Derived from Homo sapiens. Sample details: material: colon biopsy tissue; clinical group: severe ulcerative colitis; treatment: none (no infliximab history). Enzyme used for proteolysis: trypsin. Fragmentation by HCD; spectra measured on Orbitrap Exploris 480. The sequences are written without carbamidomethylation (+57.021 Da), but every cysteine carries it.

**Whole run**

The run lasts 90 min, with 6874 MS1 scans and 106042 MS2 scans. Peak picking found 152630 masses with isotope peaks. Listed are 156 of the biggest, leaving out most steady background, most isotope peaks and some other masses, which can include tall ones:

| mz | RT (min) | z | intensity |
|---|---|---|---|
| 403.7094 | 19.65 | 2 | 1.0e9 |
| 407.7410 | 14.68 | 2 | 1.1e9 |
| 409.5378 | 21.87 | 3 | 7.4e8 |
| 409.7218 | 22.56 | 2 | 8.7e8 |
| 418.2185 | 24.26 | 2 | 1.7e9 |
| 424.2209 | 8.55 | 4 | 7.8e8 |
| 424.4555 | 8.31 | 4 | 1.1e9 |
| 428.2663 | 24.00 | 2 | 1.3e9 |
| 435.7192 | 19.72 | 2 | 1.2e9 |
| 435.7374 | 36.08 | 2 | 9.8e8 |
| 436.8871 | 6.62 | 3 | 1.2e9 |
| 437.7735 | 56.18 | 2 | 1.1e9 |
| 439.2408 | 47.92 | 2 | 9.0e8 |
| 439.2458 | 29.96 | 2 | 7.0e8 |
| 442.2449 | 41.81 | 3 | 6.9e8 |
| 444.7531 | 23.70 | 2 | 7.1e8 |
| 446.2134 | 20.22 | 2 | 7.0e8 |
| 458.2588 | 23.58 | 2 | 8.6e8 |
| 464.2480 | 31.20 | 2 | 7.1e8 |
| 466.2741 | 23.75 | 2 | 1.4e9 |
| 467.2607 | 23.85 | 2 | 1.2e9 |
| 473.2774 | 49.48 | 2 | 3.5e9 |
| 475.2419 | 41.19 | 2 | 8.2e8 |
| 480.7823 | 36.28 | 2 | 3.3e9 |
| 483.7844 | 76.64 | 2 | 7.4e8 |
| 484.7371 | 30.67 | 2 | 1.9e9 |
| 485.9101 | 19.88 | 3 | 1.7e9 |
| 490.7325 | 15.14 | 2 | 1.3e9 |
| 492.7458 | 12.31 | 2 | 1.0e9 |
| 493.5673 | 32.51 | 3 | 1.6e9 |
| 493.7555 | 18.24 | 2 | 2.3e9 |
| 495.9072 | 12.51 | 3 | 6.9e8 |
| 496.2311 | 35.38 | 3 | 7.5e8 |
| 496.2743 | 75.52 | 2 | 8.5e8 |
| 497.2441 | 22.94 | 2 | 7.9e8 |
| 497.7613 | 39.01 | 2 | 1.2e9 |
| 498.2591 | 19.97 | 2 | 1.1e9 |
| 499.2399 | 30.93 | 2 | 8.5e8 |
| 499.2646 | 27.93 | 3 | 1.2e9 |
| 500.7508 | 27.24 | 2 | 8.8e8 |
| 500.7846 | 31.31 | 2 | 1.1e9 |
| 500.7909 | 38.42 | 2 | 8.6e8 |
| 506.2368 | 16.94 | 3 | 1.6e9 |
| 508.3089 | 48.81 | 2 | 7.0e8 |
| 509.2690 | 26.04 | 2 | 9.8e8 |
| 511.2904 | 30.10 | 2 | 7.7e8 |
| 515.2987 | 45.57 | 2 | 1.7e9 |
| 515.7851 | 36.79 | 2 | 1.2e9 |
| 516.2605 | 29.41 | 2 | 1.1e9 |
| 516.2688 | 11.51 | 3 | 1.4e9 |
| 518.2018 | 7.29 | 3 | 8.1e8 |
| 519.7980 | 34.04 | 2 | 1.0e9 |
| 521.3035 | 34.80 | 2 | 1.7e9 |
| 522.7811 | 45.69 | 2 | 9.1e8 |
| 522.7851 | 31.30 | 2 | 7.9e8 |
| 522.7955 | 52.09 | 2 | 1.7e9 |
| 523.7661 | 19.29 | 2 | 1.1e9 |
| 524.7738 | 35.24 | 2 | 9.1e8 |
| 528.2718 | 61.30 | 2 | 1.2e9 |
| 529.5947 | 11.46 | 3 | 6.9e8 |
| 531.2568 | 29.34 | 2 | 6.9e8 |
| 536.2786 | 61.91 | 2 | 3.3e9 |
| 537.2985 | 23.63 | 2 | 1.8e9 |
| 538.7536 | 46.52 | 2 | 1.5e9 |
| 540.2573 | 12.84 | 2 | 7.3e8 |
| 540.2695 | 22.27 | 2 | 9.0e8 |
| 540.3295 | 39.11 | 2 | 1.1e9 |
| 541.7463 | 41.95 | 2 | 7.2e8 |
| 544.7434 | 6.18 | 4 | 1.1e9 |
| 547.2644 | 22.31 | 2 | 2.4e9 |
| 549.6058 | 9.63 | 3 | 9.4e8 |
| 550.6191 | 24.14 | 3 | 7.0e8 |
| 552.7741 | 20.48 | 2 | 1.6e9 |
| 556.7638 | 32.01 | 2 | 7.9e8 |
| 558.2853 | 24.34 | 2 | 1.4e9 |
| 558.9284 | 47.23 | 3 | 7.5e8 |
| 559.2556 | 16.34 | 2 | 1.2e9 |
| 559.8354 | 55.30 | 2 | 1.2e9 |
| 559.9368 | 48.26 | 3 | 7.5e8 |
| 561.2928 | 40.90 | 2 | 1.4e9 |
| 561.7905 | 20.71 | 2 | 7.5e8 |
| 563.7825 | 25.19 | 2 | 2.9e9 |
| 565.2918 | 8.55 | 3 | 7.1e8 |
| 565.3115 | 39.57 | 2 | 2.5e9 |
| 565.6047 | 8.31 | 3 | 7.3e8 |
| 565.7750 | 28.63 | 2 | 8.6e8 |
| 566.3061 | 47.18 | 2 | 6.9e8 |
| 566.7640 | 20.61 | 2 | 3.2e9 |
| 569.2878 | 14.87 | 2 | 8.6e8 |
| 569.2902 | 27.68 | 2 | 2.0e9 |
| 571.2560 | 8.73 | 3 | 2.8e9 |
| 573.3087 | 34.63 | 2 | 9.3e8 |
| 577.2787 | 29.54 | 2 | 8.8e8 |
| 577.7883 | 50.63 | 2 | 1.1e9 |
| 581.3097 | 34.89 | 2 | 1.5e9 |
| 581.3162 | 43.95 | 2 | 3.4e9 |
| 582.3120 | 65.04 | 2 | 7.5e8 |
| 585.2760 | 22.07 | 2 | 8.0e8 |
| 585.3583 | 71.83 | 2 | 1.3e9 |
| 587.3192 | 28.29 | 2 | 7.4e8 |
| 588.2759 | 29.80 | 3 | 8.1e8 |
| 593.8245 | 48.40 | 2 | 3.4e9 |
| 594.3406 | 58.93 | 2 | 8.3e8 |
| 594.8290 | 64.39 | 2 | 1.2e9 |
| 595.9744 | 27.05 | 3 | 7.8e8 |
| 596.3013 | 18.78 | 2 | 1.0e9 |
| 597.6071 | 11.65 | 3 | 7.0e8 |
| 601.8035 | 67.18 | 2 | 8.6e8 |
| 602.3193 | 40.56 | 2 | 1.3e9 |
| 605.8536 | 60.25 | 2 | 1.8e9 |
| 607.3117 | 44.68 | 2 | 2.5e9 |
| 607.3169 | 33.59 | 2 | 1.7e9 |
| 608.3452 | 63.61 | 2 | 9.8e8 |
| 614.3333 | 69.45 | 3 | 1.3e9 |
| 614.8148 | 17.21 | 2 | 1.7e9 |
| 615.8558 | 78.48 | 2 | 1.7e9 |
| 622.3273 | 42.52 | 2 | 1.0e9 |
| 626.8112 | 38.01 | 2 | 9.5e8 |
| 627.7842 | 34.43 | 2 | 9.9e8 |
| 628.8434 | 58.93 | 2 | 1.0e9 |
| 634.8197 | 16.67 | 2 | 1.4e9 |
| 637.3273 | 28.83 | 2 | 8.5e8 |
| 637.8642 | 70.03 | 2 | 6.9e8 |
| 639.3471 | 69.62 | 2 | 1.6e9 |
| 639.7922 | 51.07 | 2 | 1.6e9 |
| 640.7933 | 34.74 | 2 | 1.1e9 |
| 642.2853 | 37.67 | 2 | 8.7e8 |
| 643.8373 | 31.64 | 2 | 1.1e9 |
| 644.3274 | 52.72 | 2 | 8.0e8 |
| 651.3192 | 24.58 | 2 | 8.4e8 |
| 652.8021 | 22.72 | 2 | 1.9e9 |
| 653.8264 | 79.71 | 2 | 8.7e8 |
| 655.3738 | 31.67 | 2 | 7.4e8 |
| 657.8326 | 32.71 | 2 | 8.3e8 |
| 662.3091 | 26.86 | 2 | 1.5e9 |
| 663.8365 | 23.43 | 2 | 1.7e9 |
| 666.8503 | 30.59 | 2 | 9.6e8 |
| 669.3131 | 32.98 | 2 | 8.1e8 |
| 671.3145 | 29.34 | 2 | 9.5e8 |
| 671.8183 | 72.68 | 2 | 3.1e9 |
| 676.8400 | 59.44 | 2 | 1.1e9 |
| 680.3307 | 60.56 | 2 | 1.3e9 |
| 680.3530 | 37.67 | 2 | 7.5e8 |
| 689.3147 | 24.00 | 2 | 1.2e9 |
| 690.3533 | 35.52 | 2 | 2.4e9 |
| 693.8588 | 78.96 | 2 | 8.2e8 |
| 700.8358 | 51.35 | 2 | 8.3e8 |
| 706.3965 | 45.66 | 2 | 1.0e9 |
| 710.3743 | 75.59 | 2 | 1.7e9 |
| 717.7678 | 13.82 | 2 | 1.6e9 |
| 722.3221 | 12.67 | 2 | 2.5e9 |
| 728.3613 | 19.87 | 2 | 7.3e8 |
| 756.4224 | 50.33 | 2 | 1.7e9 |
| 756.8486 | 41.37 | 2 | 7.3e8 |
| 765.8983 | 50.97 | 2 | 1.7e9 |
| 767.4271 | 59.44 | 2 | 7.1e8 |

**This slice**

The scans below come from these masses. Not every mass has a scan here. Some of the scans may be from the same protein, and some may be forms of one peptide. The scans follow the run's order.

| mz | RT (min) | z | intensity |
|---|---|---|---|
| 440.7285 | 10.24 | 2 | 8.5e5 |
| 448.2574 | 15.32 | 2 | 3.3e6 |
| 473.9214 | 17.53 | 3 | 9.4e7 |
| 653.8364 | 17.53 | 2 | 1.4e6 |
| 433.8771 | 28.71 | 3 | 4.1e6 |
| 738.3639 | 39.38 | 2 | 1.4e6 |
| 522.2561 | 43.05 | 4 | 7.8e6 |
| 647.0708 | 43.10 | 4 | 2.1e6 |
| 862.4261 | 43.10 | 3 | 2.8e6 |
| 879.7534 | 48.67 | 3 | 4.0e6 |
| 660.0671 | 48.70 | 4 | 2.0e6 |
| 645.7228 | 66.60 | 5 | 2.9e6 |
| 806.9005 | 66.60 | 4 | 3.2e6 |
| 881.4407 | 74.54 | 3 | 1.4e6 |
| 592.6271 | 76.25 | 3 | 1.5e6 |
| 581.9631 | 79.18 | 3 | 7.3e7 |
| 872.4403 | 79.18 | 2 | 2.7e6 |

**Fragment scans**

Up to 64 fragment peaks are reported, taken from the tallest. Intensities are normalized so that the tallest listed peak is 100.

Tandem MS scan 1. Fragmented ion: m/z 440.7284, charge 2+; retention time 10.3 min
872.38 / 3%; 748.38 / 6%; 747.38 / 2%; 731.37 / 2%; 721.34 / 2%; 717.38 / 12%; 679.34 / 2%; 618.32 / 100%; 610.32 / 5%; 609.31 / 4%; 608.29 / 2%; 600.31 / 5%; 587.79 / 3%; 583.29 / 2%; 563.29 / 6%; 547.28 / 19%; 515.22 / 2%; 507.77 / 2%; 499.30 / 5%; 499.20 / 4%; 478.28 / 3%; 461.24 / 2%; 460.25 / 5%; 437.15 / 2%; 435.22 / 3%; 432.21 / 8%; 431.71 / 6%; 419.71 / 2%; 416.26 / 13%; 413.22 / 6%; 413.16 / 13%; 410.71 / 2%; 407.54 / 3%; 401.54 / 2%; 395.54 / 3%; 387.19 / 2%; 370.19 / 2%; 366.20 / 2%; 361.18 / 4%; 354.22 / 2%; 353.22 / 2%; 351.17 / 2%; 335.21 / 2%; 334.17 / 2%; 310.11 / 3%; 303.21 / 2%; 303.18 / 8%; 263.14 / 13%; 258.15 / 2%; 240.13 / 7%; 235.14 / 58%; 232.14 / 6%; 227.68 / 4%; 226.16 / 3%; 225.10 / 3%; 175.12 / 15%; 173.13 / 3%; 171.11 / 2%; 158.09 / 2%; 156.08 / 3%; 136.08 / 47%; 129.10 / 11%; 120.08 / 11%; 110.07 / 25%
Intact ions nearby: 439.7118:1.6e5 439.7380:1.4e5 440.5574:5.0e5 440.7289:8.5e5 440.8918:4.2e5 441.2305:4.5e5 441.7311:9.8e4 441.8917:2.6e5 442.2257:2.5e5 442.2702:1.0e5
Best hit: YVDSIQR
Probability correct: 95%
Next best: none in contention
Protein: DNA mismatch repair protein Msh2 (MSH2, P43246)
Peak identities: 136.08 [imm Y]; 158.09 [y1-17]; 175.12 [y1]; 235.14 [a2]; 263.14 [b2]; 303.18 [y2]; 416.26 [y3]; 432.21 [parent-17^2]; 600.31 [y5-18]; 618.32 [y5]; 717.38 [y6]

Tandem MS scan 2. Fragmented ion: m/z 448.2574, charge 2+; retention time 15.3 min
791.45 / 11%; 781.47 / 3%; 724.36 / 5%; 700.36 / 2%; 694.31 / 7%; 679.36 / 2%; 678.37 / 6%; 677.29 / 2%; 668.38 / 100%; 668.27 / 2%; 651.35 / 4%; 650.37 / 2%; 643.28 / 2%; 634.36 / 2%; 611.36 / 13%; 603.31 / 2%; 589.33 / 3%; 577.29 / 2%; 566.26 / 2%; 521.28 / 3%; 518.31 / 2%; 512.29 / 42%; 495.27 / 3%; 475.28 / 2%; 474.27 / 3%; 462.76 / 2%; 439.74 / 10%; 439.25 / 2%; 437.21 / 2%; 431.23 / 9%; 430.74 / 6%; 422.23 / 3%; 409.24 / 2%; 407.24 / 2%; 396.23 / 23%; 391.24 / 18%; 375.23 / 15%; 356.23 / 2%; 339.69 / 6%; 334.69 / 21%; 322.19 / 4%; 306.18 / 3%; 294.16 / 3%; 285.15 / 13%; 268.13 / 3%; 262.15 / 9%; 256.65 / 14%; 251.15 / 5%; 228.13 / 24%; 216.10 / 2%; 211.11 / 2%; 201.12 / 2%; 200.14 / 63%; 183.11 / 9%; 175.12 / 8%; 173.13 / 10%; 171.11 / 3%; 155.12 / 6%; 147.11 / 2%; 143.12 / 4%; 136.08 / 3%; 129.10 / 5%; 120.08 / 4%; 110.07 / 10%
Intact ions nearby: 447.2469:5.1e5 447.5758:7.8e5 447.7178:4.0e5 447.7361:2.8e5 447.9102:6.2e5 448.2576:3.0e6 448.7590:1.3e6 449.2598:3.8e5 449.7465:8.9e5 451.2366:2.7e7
Best hit: NLGVHISR
Probability correct: 99%
Next best: none in contention
Protein: Stromal membrane-associated protein 2 (SMAP2, Q8WU79) (or a close relative)
Peak identities: 110.07 [imm H]; 143.12 [int(LG-28)]; 171.11 [int(LG)]; 173.13 [int(IS-28)]; 175.12 [y1]; 183.11 [int(IS-18)]; 200.14 [a2]; 201.12 [int(IS)]; 211.11 [b2-17]; 228.13 [b2]; 251.15 [int(HI)]; 256.65 [y4^2]; 262.15 [y2]; 268.13 [b3-17]; 285.15 [b3]; 294.16 [int(GVH)]; 306.18 [y5^2]; 334.69 [y6^2]; 375.23 [y3]; 391.24 [y7^2]; 407.24 [int(LGVH)]; 439.25 [parent-18^2]; 439.74 [parent-17^2]; 495.27 [y4-17]; 512.29 [y4]; 521.28 [b5]; 611.36 [y5]; 634.36 [b6]; 650.37 [y6-18]; 651.35 [y6-17]; 668.38 [y6]; 781.47 [y7]

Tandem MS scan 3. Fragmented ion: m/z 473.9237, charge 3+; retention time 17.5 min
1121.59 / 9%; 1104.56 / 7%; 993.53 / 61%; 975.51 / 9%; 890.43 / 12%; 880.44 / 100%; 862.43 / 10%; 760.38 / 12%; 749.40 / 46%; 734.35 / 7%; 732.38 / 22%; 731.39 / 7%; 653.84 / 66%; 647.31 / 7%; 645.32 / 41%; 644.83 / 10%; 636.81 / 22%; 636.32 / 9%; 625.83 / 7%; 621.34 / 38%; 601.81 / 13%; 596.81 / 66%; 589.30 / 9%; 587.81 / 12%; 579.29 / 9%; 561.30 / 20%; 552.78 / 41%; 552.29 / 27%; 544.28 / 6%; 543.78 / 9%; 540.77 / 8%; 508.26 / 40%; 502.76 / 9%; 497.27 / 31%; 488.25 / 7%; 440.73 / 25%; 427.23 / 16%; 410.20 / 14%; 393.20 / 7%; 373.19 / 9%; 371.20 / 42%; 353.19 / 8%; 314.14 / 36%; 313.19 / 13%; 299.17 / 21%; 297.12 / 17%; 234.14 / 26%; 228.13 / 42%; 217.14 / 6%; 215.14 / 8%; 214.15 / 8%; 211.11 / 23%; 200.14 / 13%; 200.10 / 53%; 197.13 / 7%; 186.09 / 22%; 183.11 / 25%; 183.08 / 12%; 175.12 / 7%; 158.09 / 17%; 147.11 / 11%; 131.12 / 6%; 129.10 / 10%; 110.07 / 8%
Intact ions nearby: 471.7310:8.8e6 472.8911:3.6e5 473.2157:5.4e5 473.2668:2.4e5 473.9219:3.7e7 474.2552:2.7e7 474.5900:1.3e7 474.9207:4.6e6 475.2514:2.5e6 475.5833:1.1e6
Best hit: INAQIMQLHHSK
Probability correct: 90%
Next best: none in contention
Protein: Superoxide dismutase [Mn], mitochondrial (SOD2, P04179)
Peak identities: 110.07 [imm H]; 129.10 [y1-18]; 147.11 [y1]; 158.09 [int(NA-28)]; 186.09 [int(NA)]; 200.10 [int(AQ)]; 200.14 [a2]; 211.11 [b2-17]; 228.13 [b2]; 234.14 [y2]; 299.17 [b3]; 313.19 [int(AQI)]; 314.14 [int(NAQ)]; 353.19 [y3-18]; 371.20 [y3]; 373.19 [int(QIM)]; 410.20 [b4-17]; 427.23 [b4]; 440.73 [y7^2]; 497.27 [y8^2]; 508.26 [y4]; 552.29 [y9-18^2]; 552.78 [y9-17^2]; 561.30 [y9^2]; 587.81 [y10-18^2]; 596.81 [y10^2]; 621.34 [y5]; 644.83 [y11-18^2]; 645.32 [y11-17^2]; 653.84 [y11^2]; 731.39 [y6-18]; 732.38 [y6-17]; 749.40 [y6]; 862.43 [y7-18]; 880.44 [y7]; 975.51 [y8-18]; 993.53 [y8]; 1104.56 [y9-17]; 1121.59 [y9]

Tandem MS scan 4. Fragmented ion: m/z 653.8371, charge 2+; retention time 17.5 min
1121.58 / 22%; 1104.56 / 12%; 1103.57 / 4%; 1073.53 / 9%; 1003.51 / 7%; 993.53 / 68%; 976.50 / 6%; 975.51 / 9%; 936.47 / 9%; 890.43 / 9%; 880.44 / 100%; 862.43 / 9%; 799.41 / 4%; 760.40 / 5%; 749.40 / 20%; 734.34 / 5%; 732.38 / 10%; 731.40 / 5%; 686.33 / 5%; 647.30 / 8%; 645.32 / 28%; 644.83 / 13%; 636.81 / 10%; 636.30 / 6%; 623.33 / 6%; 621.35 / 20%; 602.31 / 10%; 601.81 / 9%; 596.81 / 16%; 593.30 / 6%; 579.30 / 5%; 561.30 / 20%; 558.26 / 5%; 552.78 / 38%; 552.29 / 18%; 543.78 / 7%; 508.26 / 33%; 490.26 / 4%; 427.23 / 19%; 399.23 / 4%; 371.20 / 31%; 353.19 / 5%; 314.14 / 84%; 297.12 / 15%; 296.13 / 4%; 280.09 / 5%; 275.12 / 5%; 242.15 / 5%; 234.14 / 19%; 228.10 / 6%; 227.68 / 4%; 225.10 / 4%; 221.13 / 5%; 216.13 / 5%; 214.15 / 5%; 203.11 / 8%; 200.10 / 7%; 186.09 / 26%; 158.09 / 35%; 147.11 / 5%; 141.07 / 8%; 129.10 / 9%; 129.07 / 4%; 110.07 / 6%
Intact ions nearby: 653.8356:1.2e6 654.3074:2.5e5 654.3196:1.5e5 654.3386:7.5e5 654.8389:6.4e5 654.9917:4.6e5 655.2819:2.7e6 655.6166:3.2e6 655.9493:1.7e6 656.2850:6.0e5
Against scan 3, this peptide measures about 113.09 Da lighter. The two peak together, so the shorter may have broken off the longer in the ion source. Recurring here: scan 3's y4, y5, y6, y7, y8, y9, y9^2 and y10^2. Shifted by that mass: scan 3's b3 to 186.09 (b2 here), b4 to 314.14 (b3 here).
Best hit: NAQIMQLHHSK
Probability correct: 99%
Next best: none in contention
Protein: Superoxide dismutase [Mn], mitochondrial (SOD2, P04179)
Peak identities: 110.07 [imm H]; 129.10 [y1-18]; 147.11 [y1]; 158.09 [a2]; 186.09 [b2]; 200.10 [int(AQ)]; 214.15 [int(QI-28)]; 216.13 [y2-18]; 225.10 [int(HS)]; 234.14 [y2]; 242.15 [int(QI)]; 275.12 [int(HH)]; 296.13 [b3-18]; 297.12 [b3-17]; 314.14 [b3]; 353.19 [y3-18]; 371.20 [y3]; 399.23 [a4]; 427.23 [b4]; 490.26 [y4-18]; 508.26 [y4]; 552.29 [y9-18^2]; 552.78 [y9-17^2]; 558.26 [b5]; 561.30 [y9^2]; 596.81 [y10^2]; 621.35 [y5]; 644.83 [parent-18^2]; 645.32 [parent-17^2]; 686.33 [b6]; 731.40 [y6-18]; 732.38 [y6-17]; 749.40 [y6]; 799.41 [b7]; 862.43 [y7-18]; 880.44 [y7]; 936.47 [b8]; 975.51 [y8-18]; 976.50 [y8-17]; 993.53 [y8]; 1073.53 [b9]; 1103.57 [y9-18]; 1104.56 [y9-17]; 1121.58 [y9]

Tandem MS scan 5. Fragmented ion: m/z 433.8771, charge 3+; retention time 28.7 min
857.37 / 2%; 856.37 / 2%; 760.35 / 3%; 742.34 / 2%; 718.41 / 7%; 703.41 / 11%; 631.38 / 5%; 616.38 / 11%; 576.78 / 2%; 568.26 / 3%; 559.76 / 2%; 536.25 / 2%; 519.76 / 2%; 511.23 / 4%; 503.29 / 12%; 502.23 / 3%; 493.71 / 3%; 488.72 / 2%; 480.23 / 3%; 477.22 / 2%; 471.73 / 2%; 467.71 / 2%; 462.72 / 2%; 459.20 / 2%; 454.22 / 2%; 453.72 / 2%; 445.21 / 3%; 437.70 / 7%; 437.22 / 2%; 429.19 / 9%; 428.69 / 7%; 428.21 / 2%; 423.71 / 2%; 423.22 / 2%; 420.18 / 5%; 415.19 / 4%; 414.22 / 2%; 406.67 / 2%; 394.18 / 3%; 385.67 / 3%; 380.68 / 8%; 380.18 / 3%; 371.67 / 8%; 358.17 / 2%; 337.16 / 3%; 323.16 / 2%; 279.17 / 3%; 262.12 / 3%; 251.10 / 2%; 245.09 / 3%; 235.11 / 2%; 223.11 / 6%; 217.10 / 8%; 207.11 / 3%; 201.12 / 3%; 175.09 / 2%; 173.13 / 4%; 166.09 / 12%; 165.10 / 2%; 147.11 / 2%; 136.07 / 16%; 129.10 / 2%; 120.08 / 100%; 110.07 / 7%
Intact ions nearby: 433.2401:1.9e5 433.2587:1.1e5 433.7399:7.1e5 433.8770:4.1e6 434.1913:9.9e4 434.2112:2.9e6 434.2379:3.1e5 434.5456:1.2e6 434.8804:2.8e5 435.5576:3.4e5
Best hit: FNGGGHINHSIF
Probability correct: 65%
Next best: none in contention
Protein: Superoxide dismutase [Mn], mitochondrial (SOD2, P04179), if the peptide is right
Peak identities: 110.07 [imm H]; 120.08 [imm F]; 166.09 [y1]; 173.13 [int(SI-28)]; 201.12 [int(SI)]; 245.09 [b2-17]; 262.12 [b2]; 279.17 [y2]; 454.22 [y8-17^2]; 459.20 [b9-17^2]; 467.71 [b9^2]; 502.23 [b10-18^2]; 511.23 [b10^2]; 519.76 [y10^2]; 568.26 [y11-17^2]; 576.78 [y11^2]

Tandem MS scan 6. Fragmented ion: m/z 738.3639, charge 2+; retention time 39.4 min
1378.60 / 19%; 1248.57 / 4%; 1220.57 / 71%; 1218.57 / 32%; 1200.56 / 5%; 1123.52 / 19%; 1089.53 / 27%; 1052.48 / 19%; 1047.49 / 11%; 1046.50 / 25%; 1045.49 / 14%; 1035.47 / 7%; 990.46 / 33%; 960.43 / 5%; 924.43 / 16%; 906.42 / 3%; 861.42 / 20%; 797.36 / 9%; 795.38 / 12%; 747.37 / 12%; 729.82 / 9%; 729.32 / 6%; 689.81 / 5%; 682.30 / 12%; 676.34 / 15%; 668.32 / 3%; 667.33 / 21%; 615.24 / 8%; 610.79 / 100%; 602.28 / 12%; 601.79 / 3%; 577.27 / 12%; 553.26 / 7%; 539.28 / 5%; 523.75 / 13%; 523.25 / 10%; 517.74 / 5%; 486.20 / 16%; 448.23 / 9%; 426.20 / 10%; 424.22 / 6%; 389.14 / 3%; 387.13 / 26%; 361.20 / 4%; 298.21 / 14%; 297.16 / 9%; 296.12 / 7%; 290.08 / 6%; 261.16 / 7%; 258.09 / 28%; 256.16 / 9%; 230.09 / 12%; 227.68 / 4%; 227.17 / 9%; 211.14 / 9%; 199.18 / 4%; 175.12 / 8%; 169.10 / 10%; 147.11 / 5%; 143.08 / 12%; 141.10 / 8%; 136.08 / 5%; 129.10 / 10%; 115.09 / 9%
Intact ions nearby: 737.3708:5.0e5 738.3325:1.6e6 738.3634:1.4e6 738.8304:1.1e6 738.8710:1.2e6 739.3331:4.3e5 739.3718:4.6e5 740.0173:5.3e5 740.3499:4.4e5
Best hit: AALPAQELEEYNK
Probability correct: 90%
Next best: none in contention
Protein: Angiotensin-converting enzyme (ACE, P12821)
Peak identities: 115.09 [a2]; 129.10 [y1-18]; 136.08 [imm Y]; 141.10 [int(PA-28)]; 143.08 [b2]; 147.11 [y1]; 169.10 [int(PA)]; 211.14 [int(LP)]; 256.16 [b3]; 261.16 [y2]; 297.16 [int(PAQ)]; 424.22 [y3]; 426.20 [int(PAQE)]; 517.74 [y8-18^2]; 539.28 [int(PAQEL)]; 553.26 [y4]; 601.79 [y10-18^2]; 602.28 [y10-17^2]; 610.79 [y10^2]; 667.33 [y11^2]; 668.32 [int(PAQELE)]; 682.30 [y5]; 795.38 [y6]; 906.42 [y7-18]; 924.43 [y7]; 1052.48 [y8]; 1123.52 [y9]; 1220.57 [y10]

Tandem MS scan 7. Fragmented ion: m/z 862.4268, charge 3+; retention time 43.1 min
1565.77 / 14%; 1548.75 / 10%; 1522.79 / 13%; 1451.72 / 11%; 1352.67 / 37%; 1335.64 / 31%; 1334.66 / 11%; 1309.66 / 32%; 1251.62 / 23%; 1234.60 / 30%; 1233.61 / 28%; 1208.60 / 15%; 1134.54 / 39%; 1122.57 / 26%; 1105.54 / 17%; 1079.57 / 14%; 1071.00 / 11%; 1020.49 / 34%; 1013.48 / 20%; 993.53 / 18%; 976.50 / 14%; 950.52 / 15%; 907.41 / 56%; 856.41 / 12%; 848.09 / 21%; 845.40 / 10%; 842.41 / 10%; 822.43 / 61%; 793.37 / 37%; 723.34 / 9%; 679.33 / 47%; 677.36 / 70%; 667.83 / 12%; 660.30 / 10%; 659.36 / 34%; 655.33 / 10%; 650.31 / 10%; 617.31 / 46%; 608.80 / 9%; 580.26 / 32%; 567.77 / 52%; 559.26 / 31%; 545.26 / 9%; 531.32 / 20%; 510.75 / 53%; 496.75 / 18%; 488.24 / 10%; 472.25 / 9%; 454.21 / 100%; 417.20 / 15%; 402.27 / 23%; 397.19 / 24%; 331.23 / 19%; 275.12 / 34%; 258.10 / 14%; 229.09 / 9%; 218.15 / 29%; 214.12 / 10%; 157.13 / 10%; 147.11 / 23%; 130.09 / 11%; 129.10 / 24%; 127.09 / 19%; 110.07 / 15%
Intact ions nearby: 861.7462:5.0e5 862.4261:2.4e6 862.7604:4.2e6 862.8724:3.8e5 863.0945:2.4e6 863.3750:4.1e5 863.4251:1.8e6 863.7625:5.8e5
Best hit: HHAAYVNNLNVTEEK(+43.01)YQEALAK
Probability correct: 90%
Next best: none in contention
Protein: Superoxide dismutase [Mn], mitochondrial (SOD2, P04179)
Peak identities: 110.07 [imm H]; 129.10 [y1-18]; 130.09 [y1-17]; 147.11 [y1]; 214.12 [int(VN)]; 218.15 [y2]; 229.09 [int(NN)]; 275.12 [b2]; 331.23 [y3]; 397.19 [b7^2]; 402.27 [y4]; 417.20 [b4]; 454.21 [b8^2]; 510.75 [b9^2]; 531.32 [y5]; 559.26 [b10-17^2]; 567.77 [b10^2]; 580.26 [b5]; 608.80 [b11-17^2]; 617.31 [b11^2]; 659.36 [y6]; 667.83 [b12^2]; 679.33 [b6]; 723.34 [b13-18^2]; 793.37 [b7]; 822.43 [y7]; 907.41 [b8]; 976.50 [y8-17]; 993.53 [y8]; 1020.49 [b9]; 1105.54 [y9-17]; 1122.57 [y9]; 1134.54 [b10]; 1233.61 [b11]; 1234.60 [y10-17]; 1251.62 [y10]; 1334.66 [b12]; 1335.64 [y11-17]; 1352.67 [y11]; 1451.72 [y12]; 1548.75 [y13-17]; 1565.77 [y13]

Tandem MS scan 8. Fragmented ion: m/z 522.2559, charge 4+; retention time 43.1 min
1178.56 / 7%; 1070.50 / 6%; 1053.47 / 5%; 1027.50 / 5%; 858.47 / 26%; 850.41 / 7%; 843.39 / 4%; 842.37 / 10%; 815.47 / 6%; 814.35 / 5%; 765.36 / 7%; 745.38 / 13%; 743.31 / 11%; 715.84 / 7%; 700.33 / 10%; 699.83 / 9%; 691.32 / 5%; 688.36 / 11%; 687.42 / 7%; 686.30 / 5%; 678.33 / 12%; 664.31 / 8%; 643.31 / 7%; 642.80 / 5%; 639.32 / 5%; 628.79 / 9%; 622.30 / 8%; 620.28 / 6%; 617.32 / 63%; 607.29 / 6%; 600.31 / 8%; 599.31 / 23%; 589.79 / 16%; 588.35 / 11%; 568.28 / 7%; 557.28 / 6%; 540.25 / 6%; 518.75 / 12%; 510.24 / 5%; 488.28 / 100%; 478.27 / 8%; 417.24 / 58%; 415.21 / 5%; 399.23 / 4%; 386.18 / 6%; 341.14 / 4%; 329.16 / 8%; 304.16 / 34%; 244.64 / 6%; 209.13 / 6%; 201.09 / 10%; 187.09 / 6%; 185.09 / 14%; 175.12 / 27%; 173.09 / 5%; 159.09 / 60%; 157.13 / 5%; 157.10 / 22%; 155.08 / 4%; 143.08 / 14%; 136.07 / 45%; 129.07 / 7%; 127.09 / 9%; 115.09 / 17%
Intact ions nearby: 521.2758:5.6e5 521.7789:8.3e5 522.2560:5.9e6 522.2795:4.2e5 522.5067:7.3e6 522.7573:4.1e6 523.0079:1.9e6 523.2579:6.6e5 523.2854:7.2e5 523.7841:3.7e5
Best hit: ATSSPMLYEVVYEAGALER
Probability correct: 90%
Next best: none in contention
Protein: Cyclic AMP-responsive element-binding protein 3-like protein 4 (CREB3L4, Q8TEY5)
Peak identities: 136.07 [imm Y]; 155.08 [b2-18]; 173.09 [b2]; 175.12 [y1]; 209.13 [y3^2]; 244.64 [y4^2]; 304.16 [y2]; 399.23 [y3-18]; 417.24 [y3]; 488.28 [y4]; 599.31 [y6-17]; 745.38 [y7]; 1178.56 [b11]

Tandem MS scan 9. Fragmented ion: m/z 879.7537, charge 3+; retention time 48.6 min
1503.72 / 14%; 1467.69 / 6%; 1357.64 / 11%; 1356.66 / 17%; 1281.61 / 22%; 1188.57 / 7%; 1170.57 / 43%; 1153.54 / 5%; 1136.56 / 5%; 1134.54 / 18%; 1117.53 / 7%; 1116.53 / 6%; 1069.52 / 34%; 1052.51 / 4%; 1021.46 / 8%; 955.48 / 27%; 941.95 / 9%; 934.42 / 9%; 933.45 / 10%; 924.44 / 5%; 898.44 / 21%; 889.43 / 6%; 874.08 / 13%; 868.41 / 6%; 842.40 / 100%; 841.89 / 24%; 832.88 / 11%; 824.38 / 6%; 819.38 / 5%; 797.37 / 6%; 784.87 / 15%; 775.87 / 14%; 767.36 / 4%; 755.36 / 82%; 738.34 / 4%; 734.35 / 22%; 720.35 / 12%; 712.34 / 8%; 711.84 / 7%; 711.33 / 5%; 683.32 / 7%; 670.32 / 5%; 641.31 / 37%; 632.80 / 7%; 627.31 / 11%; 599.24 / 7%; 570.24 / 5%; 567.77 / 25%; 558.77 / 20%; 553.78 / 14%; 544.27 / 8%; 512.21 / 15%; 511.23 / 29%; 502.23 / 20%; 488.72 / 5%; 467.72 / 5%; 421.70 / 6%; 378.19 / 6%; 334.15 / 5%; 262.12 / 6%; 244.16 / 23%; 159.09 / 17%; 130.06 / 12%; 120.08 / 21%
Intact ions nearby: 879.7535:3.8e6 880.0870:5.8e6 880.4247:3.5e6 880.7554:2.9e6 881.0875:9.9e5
Best hit: FNGGGHINHSIFWTNLSPNGGGEPK
Probability correct: 99%
Next best: none in contention
Protein: Superoxide dismutase [Mn], mitochondrial (SOD2, P04179)
Peak identities: 120.08 [imm F]; 159.09 [imm W]; 244.16 [y2]; 262.12 [b2]; 334.15 [int(FW)]; 378.19 [y8^2]; 421.70 [y9^2]; 467.72 [b9^2]; 502.23 [b10-18^2]; 511.23 [b10^2]; 512.21 [int(PNGGGE)]; 544.27 [y6]; 558.77 [b11-18^2]; 567.77 [b11^2]; 570.24 [b6]; 632.80 [b12-17^2]; 641.31 [b12^2]; 670.32 [y13-17^2]; 683.32 [b7]; 734.35 [b13^2]; 738.34 [y8-17]; 755.36 [y8]; 775.87 [b14-18^2]; 784.87 [b14^2]; 797.37 [b8]; 824.38 [y9-18]; 832.88 [b15-18^2]; 841.89 [b15^2]; 842.40 [y9]; 874.08 [parent-17^3]; 889.43 [b16-18^2]; 898.44 [b16^2]; 933.45 [b17-17^2]; 934.42 [b9]; 941.95 [b17^2]; 955.48 [y10]; 1021.46 [b10]; 1069.52 [y11]; 1116.53 [b11-18]; 1117.53 [b11-18+i]; 1134.54 [b11]; 1153.54 [y12-17]; 1170.57 [y12]; 1188.57 [y23^2]; 1281.61 [b12]; 1356.66 [y13]; 1467.69 [b13]; 1503.72 [y14]

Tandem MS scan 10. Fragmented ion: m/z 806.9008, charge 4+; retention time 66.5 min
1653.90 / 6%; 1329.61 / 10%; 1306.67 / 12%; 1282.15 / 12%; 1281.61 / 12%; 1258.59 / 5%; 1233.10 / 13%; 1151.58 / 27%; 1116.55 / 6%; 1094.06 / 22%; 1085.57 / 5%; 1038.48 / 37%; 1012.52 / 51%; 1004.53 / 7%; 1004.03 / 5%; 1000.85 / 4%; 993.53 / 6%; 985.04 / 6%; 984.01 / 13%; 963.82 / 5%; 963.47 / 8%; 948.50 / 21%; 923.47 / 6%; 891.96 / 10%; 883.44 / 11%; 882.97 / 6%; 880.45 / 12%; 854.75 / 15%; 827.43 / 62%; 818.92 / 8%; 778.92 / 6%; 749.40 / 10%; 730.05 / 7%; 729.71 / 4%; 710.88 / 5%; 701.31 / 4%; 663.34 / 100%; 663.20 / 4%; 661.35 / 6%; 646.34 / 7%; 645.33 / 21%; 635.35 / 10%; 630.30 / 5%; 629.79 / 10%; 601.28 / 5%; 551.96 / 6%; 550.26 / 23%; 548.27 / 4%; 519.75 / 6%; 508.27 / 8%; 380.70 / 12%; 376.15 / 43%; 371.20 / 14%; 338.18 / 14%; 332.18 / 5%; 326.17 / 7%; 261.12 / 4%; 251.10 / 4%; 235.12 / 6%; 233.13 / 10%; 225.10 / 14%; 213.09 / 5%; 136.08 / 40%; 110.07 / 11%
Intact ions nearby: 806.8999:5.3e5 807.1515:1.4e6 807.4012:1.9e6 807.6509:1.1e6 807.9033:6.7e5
Against scan 3, this peptide measures about 1804.82 Da heavier. The peaks in common include scan 3's y3, y4, y6, y7 and y8.
Best hit: HSLPDLPYDYGALEPHINAQIMQLHHSK
Probability correct: 99%
Next best: none in contention
Protein: Superoxide dismutase [Mn], mitochondrial (SOD2, P04179)
Peak identities: 110.07 [imm H]; 136.08 [imm Y]; 213.09 [int(PD)]; 225.10 [b2]; 233.13 [int(PY-28)]; 235.12 [int(PH)]; 261.12 [int(PY)]; 326.17 [int(LPD)]; 332.18 [b6^2]; 338.18 [b3]; 371.20 [y3]; 376.15 [int(PYD)]; 380.70 [b7^2]; 508.27 [y4]; 519.75 [b9^2]; 550.26 [b5]; 551.96 [y14^3]; 601.28 [b10^2]; 629.79 [b11^2]; 635.35 [a6]; 645.33 [b6-18]; 663.34 [b6]; 701.31 [int(PDLPYD)]; 729.71 [y19^3]; 749.40 [y6]; 778.92 [y13^2]; 818.92 [y14-17^2]; 827.43 [y14^2]; 854.75 [y22^3]; 880.45 [y7]; 883.44 [y15-17^2]; 891.96 [y15^2]; 923.47 [b8]; 948.50 [y16^2]; 984.01 [y17^2]; 993.53 [y8]; 1000.85 [y26^3]; 1004.03 [y18-17^2]; 1004.53 [y18-17^2+i]; 1012.52 [y18^2]; 1038.48 [b9]; 1094.06 [y19^2]; 1116.55 [b20^2]; 1151.58 [y20^2]; 1233.10 [y21^2]; 1258.59 [b11]; 1306.67 [y11]; 1329.61 [b12]

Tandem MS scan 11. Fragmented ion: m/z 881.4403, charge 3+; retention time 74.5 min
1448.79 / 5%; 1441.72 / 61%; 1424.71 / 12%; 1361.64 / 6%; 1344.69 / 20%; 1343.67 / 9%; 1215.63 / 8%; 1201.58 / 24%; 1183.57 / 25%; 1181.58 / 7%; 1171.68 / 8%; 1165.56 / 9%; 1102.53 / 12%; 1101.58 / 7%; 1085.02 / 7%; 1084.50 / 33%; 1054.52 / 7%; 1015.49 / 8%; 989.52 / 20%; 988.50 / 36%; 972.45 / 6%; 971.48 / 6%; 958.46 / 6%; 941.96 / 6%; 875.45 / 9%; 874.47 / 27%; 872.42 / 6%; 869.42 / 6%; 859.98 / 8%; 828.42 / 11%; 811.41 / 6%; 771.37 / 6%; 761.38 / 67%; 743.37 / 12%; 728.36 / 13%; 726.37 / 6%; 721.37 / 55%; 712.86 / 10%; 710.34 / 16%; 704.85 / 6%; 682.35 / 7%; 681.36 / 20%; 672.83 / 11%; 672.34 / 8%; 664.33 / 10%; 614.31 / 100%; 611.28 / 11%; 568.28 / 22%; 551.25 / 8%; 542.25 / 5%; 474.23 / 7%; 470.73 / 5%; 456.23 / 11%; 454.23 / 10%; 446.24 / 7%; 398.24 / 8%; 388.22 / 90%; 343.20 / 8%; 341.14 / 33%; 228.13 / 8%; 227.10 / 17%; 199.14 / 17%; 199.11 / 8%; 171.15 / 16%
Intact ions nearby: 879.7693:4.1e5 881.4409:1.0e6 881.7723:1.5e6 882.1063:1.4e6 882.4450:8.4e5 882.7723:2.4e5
Best hit: VVGSMPTAGSAGSVPENLNLFPEPGSK
Probability correct: 99%
Next best: none in contention
Protein: Stromal membrane-associated protein 2 (SMAP2, Q8WU79)
Peak identities: 171.15 [a2]; 199.11 [int(PT)]; 199.14 [b2]; 227.10 [int(PE)]; 228.13 [int(NL)]; 341.14 [int(PEN)]; 343.20 [b4]; 388.22 [y4]; 446.24 [a5]; 454.23 [int(PENL)]; 456.23 [b5-18]; 474.23 [b5]; 614.31 [y6]; 664.33 [y12-17^2]; 672.34 [b7]; 672.83 [y12^2]; 681.36 [int(PENLNL)]; 712.86 [y13-17^2]; 721.37 [y13^2]; 743.37 [b8]; 761.38 [y7]; 869.42 [b10-18]; 874.47 [y8]; 941.96 [y19-17^2]; 958.46 [b11]; 971.48 [y9-17]; 988.50 [y9]; 1015.49 [b12]; 1084.50 [b13-18]; 1085.02 [y22^2]; 1101.58 [y10]; 1102.53 [b13]; 1183.57 [b14-18]; 1201.58 [b14]; 1215.63 [y11]; 1344.69 [y12]; 1424.71 [y13-17]; 1441.72 [y13]

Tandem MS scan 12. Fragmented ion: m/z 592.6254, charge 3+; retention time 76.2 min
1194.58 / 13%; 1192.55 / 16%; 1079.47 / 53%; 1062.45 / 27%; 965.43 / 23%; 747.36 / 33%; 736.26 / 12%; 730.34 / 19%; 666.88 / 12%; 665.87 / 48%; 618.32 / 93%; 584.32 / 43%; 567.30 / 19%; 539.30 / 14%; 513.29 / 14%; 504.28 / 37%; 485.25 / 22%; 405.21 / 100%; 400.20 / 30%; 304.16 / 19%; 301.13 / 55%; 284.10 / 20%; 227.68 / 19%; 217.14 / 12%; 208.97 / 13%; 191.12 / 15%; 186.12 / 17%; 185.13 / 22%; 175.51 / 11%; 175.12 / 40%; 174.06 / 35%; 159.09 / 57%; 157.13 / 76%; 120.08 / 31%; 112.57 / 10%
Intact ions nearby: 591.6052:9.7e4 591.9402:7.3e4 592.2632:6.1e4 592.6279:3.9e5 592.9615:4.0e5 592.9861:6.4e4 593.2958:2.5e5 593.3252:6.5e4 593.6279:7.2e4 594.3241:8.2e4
Best hit: AIWNVINW(+31.99)ENVTER
Probability correct: 90%
Next best: none in contention
Protein: Superoxide dismutase [Mn], mitochondrial (SOD2, P04179)
Peak identities: 157.13 [a2]; 159.09 [imm W]; 175.12 [y1]; 185.13 [b2]; 301.13 [int(WN)]; 304.16 [y2]; 400.20 [int(WNV)]; 405.21 [y3]; 485.25 [b4]; 504.28 [y4]; 567.30 [b5-17]; 584.32 [b5]; 618.32 [y5]; 730.34 [y6-17]; 747.36 [y6]; 965.43 [y7]; 1062.45 [y8-17]; 1079.47 [y8]; 1192.55 [y9]

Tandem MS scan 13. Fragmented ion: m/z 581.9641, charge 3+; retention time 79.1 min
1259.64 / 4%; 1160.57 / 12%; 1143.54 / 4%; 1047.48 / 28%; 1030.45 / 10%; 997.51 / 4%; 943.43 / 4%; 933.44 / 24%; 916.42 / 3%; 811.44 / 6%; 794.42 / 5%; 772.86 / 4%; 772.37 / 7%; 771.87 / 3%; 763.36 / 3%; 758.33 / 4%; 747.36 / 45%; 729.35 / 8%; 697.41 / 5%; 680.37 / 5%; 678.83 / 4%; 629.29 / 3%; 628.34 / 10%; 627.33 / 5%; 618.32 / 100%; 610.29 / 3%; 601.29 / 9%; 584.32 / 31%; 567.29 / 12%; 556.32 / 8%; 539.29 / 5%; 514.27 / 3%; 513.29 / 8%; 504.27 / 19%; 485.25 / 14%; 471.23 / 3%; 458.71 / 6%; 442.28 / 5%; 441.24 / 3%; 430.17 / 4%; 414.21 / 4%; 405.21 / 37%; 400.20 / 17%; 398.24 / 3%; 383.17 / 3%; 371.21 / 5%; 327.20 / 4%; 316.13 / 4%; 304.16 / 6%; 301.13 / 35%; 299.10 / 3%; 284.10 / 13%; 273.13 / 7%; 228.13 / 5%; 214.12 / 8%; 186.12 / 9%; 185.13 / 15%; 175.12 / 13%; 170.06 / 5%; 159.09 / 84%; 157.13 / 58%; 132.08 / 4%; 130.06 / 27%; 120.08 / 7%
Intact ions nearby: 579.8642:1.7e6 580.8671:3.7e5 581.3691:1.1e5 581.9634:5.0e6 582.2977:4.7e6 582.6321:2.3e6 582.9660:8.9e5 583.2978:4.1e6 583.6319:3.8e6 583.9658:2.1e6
Compared with scan 12, this peptide measures about 31.98 Da lighter. The peaks in common include that scan's b4, b5, y1, y2, y3, y4, y5 and y6. Shifted by that mass: that scan's y7 to 933.44, y8 to 1047.48, y9 to 1160.57.
Best hit: AIWNVINWENVTER
Probability correct: 99%
Next best: none in contention
Protein: Superoxide dismutase [Mn], mitochondrial (SOD2, P04179)
Peak identities: 157.13 [a2]; 159.09 [imm W]; 175.12 [y1]; 185.13 [b2]; 186.12 [int(NV-28)]; 214.12 [int(NV)]; 228.13 [int(IN)]; 273.13 [int(WN-28)]; 301.13 [int(WN)]; 304.16 [y2]; 316.13 [int(WE)]; 327.20 [int(NVI)]; 371.21 [b3]; 400.20 [int(WNV)]; 405.21 [y3]; 414.21 [int(IWN)]; 430.17 [int(NWE)]; 441.24 [int(NVIN)]; 458.71 [y7-17^2]; 485.25 [b4]; 504.27 [y4]; 556.32 [a5]; 567.29 [b5-17]; 584.32 [b5]; 601.29 [y5-17]; 618.32 [y5]; 678.83 [y11-17^2]; 680.37 [b6-17]; 697.41 [b6]; 729.35 [y6-18]; 747.36 [y6]; 771.87 [y12-17^2]; 794.42 [b7-17]; 811.44 [b7]; 933.44 [y7]; 997.51 [b8]; 1030.45 [y8-17]; 1047.48 [y8]; 1143.54 [y9-17]; 1160.57 [y9]; 1259.64 [y10]

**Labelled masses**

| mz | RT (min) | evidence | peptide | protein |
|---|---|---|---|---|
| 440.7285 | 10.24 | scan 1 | YVDSIQR | MSH2 |
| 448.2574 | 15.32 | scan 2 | NLGVHISR | SMAP2 (or a close relative) |
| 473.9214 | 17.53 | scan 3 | INAQIMQLHHSK | SOD2 |
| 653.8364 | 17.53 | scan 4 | NAQIMQLHHSK | SOD2 |
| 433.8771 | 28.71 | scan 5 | FNGGGHINHSIF (uncertain) | SOD2, if the peptide is right |
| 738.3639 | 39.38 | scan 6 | AALPAQELEEYNK | ACE |
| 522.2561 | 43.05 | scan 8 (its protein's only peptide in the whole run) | ATSSPMLYEVVYEAGALER | CREB3L4 (rests on one peptide) |
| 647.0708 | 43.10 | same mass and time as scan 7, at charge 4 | HHAAYVNNLNVTEEK(+43.01)YQEALAK | SOD2 |
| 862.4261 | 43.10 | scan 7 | HHAAYVNNLNVTEEK(+43.01)YQEALAK | SOD2 |
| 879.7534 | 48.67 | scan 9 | FNGGGHINHSIFWTNLSPNGGGEPK | SOD2 |
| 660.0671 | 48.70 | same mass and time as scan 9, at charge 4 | FNGGGHINHSIFWTNLSPNGGGEPK | SOD2 |
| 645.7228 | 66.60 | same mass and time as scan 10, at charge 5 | HSLPDLPYDYGALEPHINAQIMQLHHSK | SOD2 |
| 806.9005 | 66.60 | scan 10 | HSLPDLPYDYGALEPHINAQIMQLHHSK | SOD2 |
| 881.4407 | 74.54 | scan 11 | VVGSMPTAGSAGSVPENLNLFPEPGSK | SMAP2 |
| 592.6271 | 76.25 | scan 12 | AIWNVINW(+31.99)ENVTER | SOD2 |
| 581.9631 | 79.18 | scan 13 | AIWNVINWENVTER | SOD2 |
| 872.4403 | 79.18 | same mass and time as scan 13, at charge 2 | AIWNVINWENVTER | SOD2 |

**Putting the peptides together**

- Scans 2 and 11: 2 peptides of Stromal membrane-associated protein 2 (SMAP2, Q8WU79). These scans cover residues 57-64 and 228-254 of its 429 residues. 1 of the peptides could also come from a close relative.
- Scans 3, 4, 7, 9, 10, 12 and 13: 6 peptides of Superoxide dismutase [Mn], mitochondrial (SOD2, P04179). These scans cover residues 26-75, 90-114 and 203-216 of its 222 residues. Scan 5 may belong here too.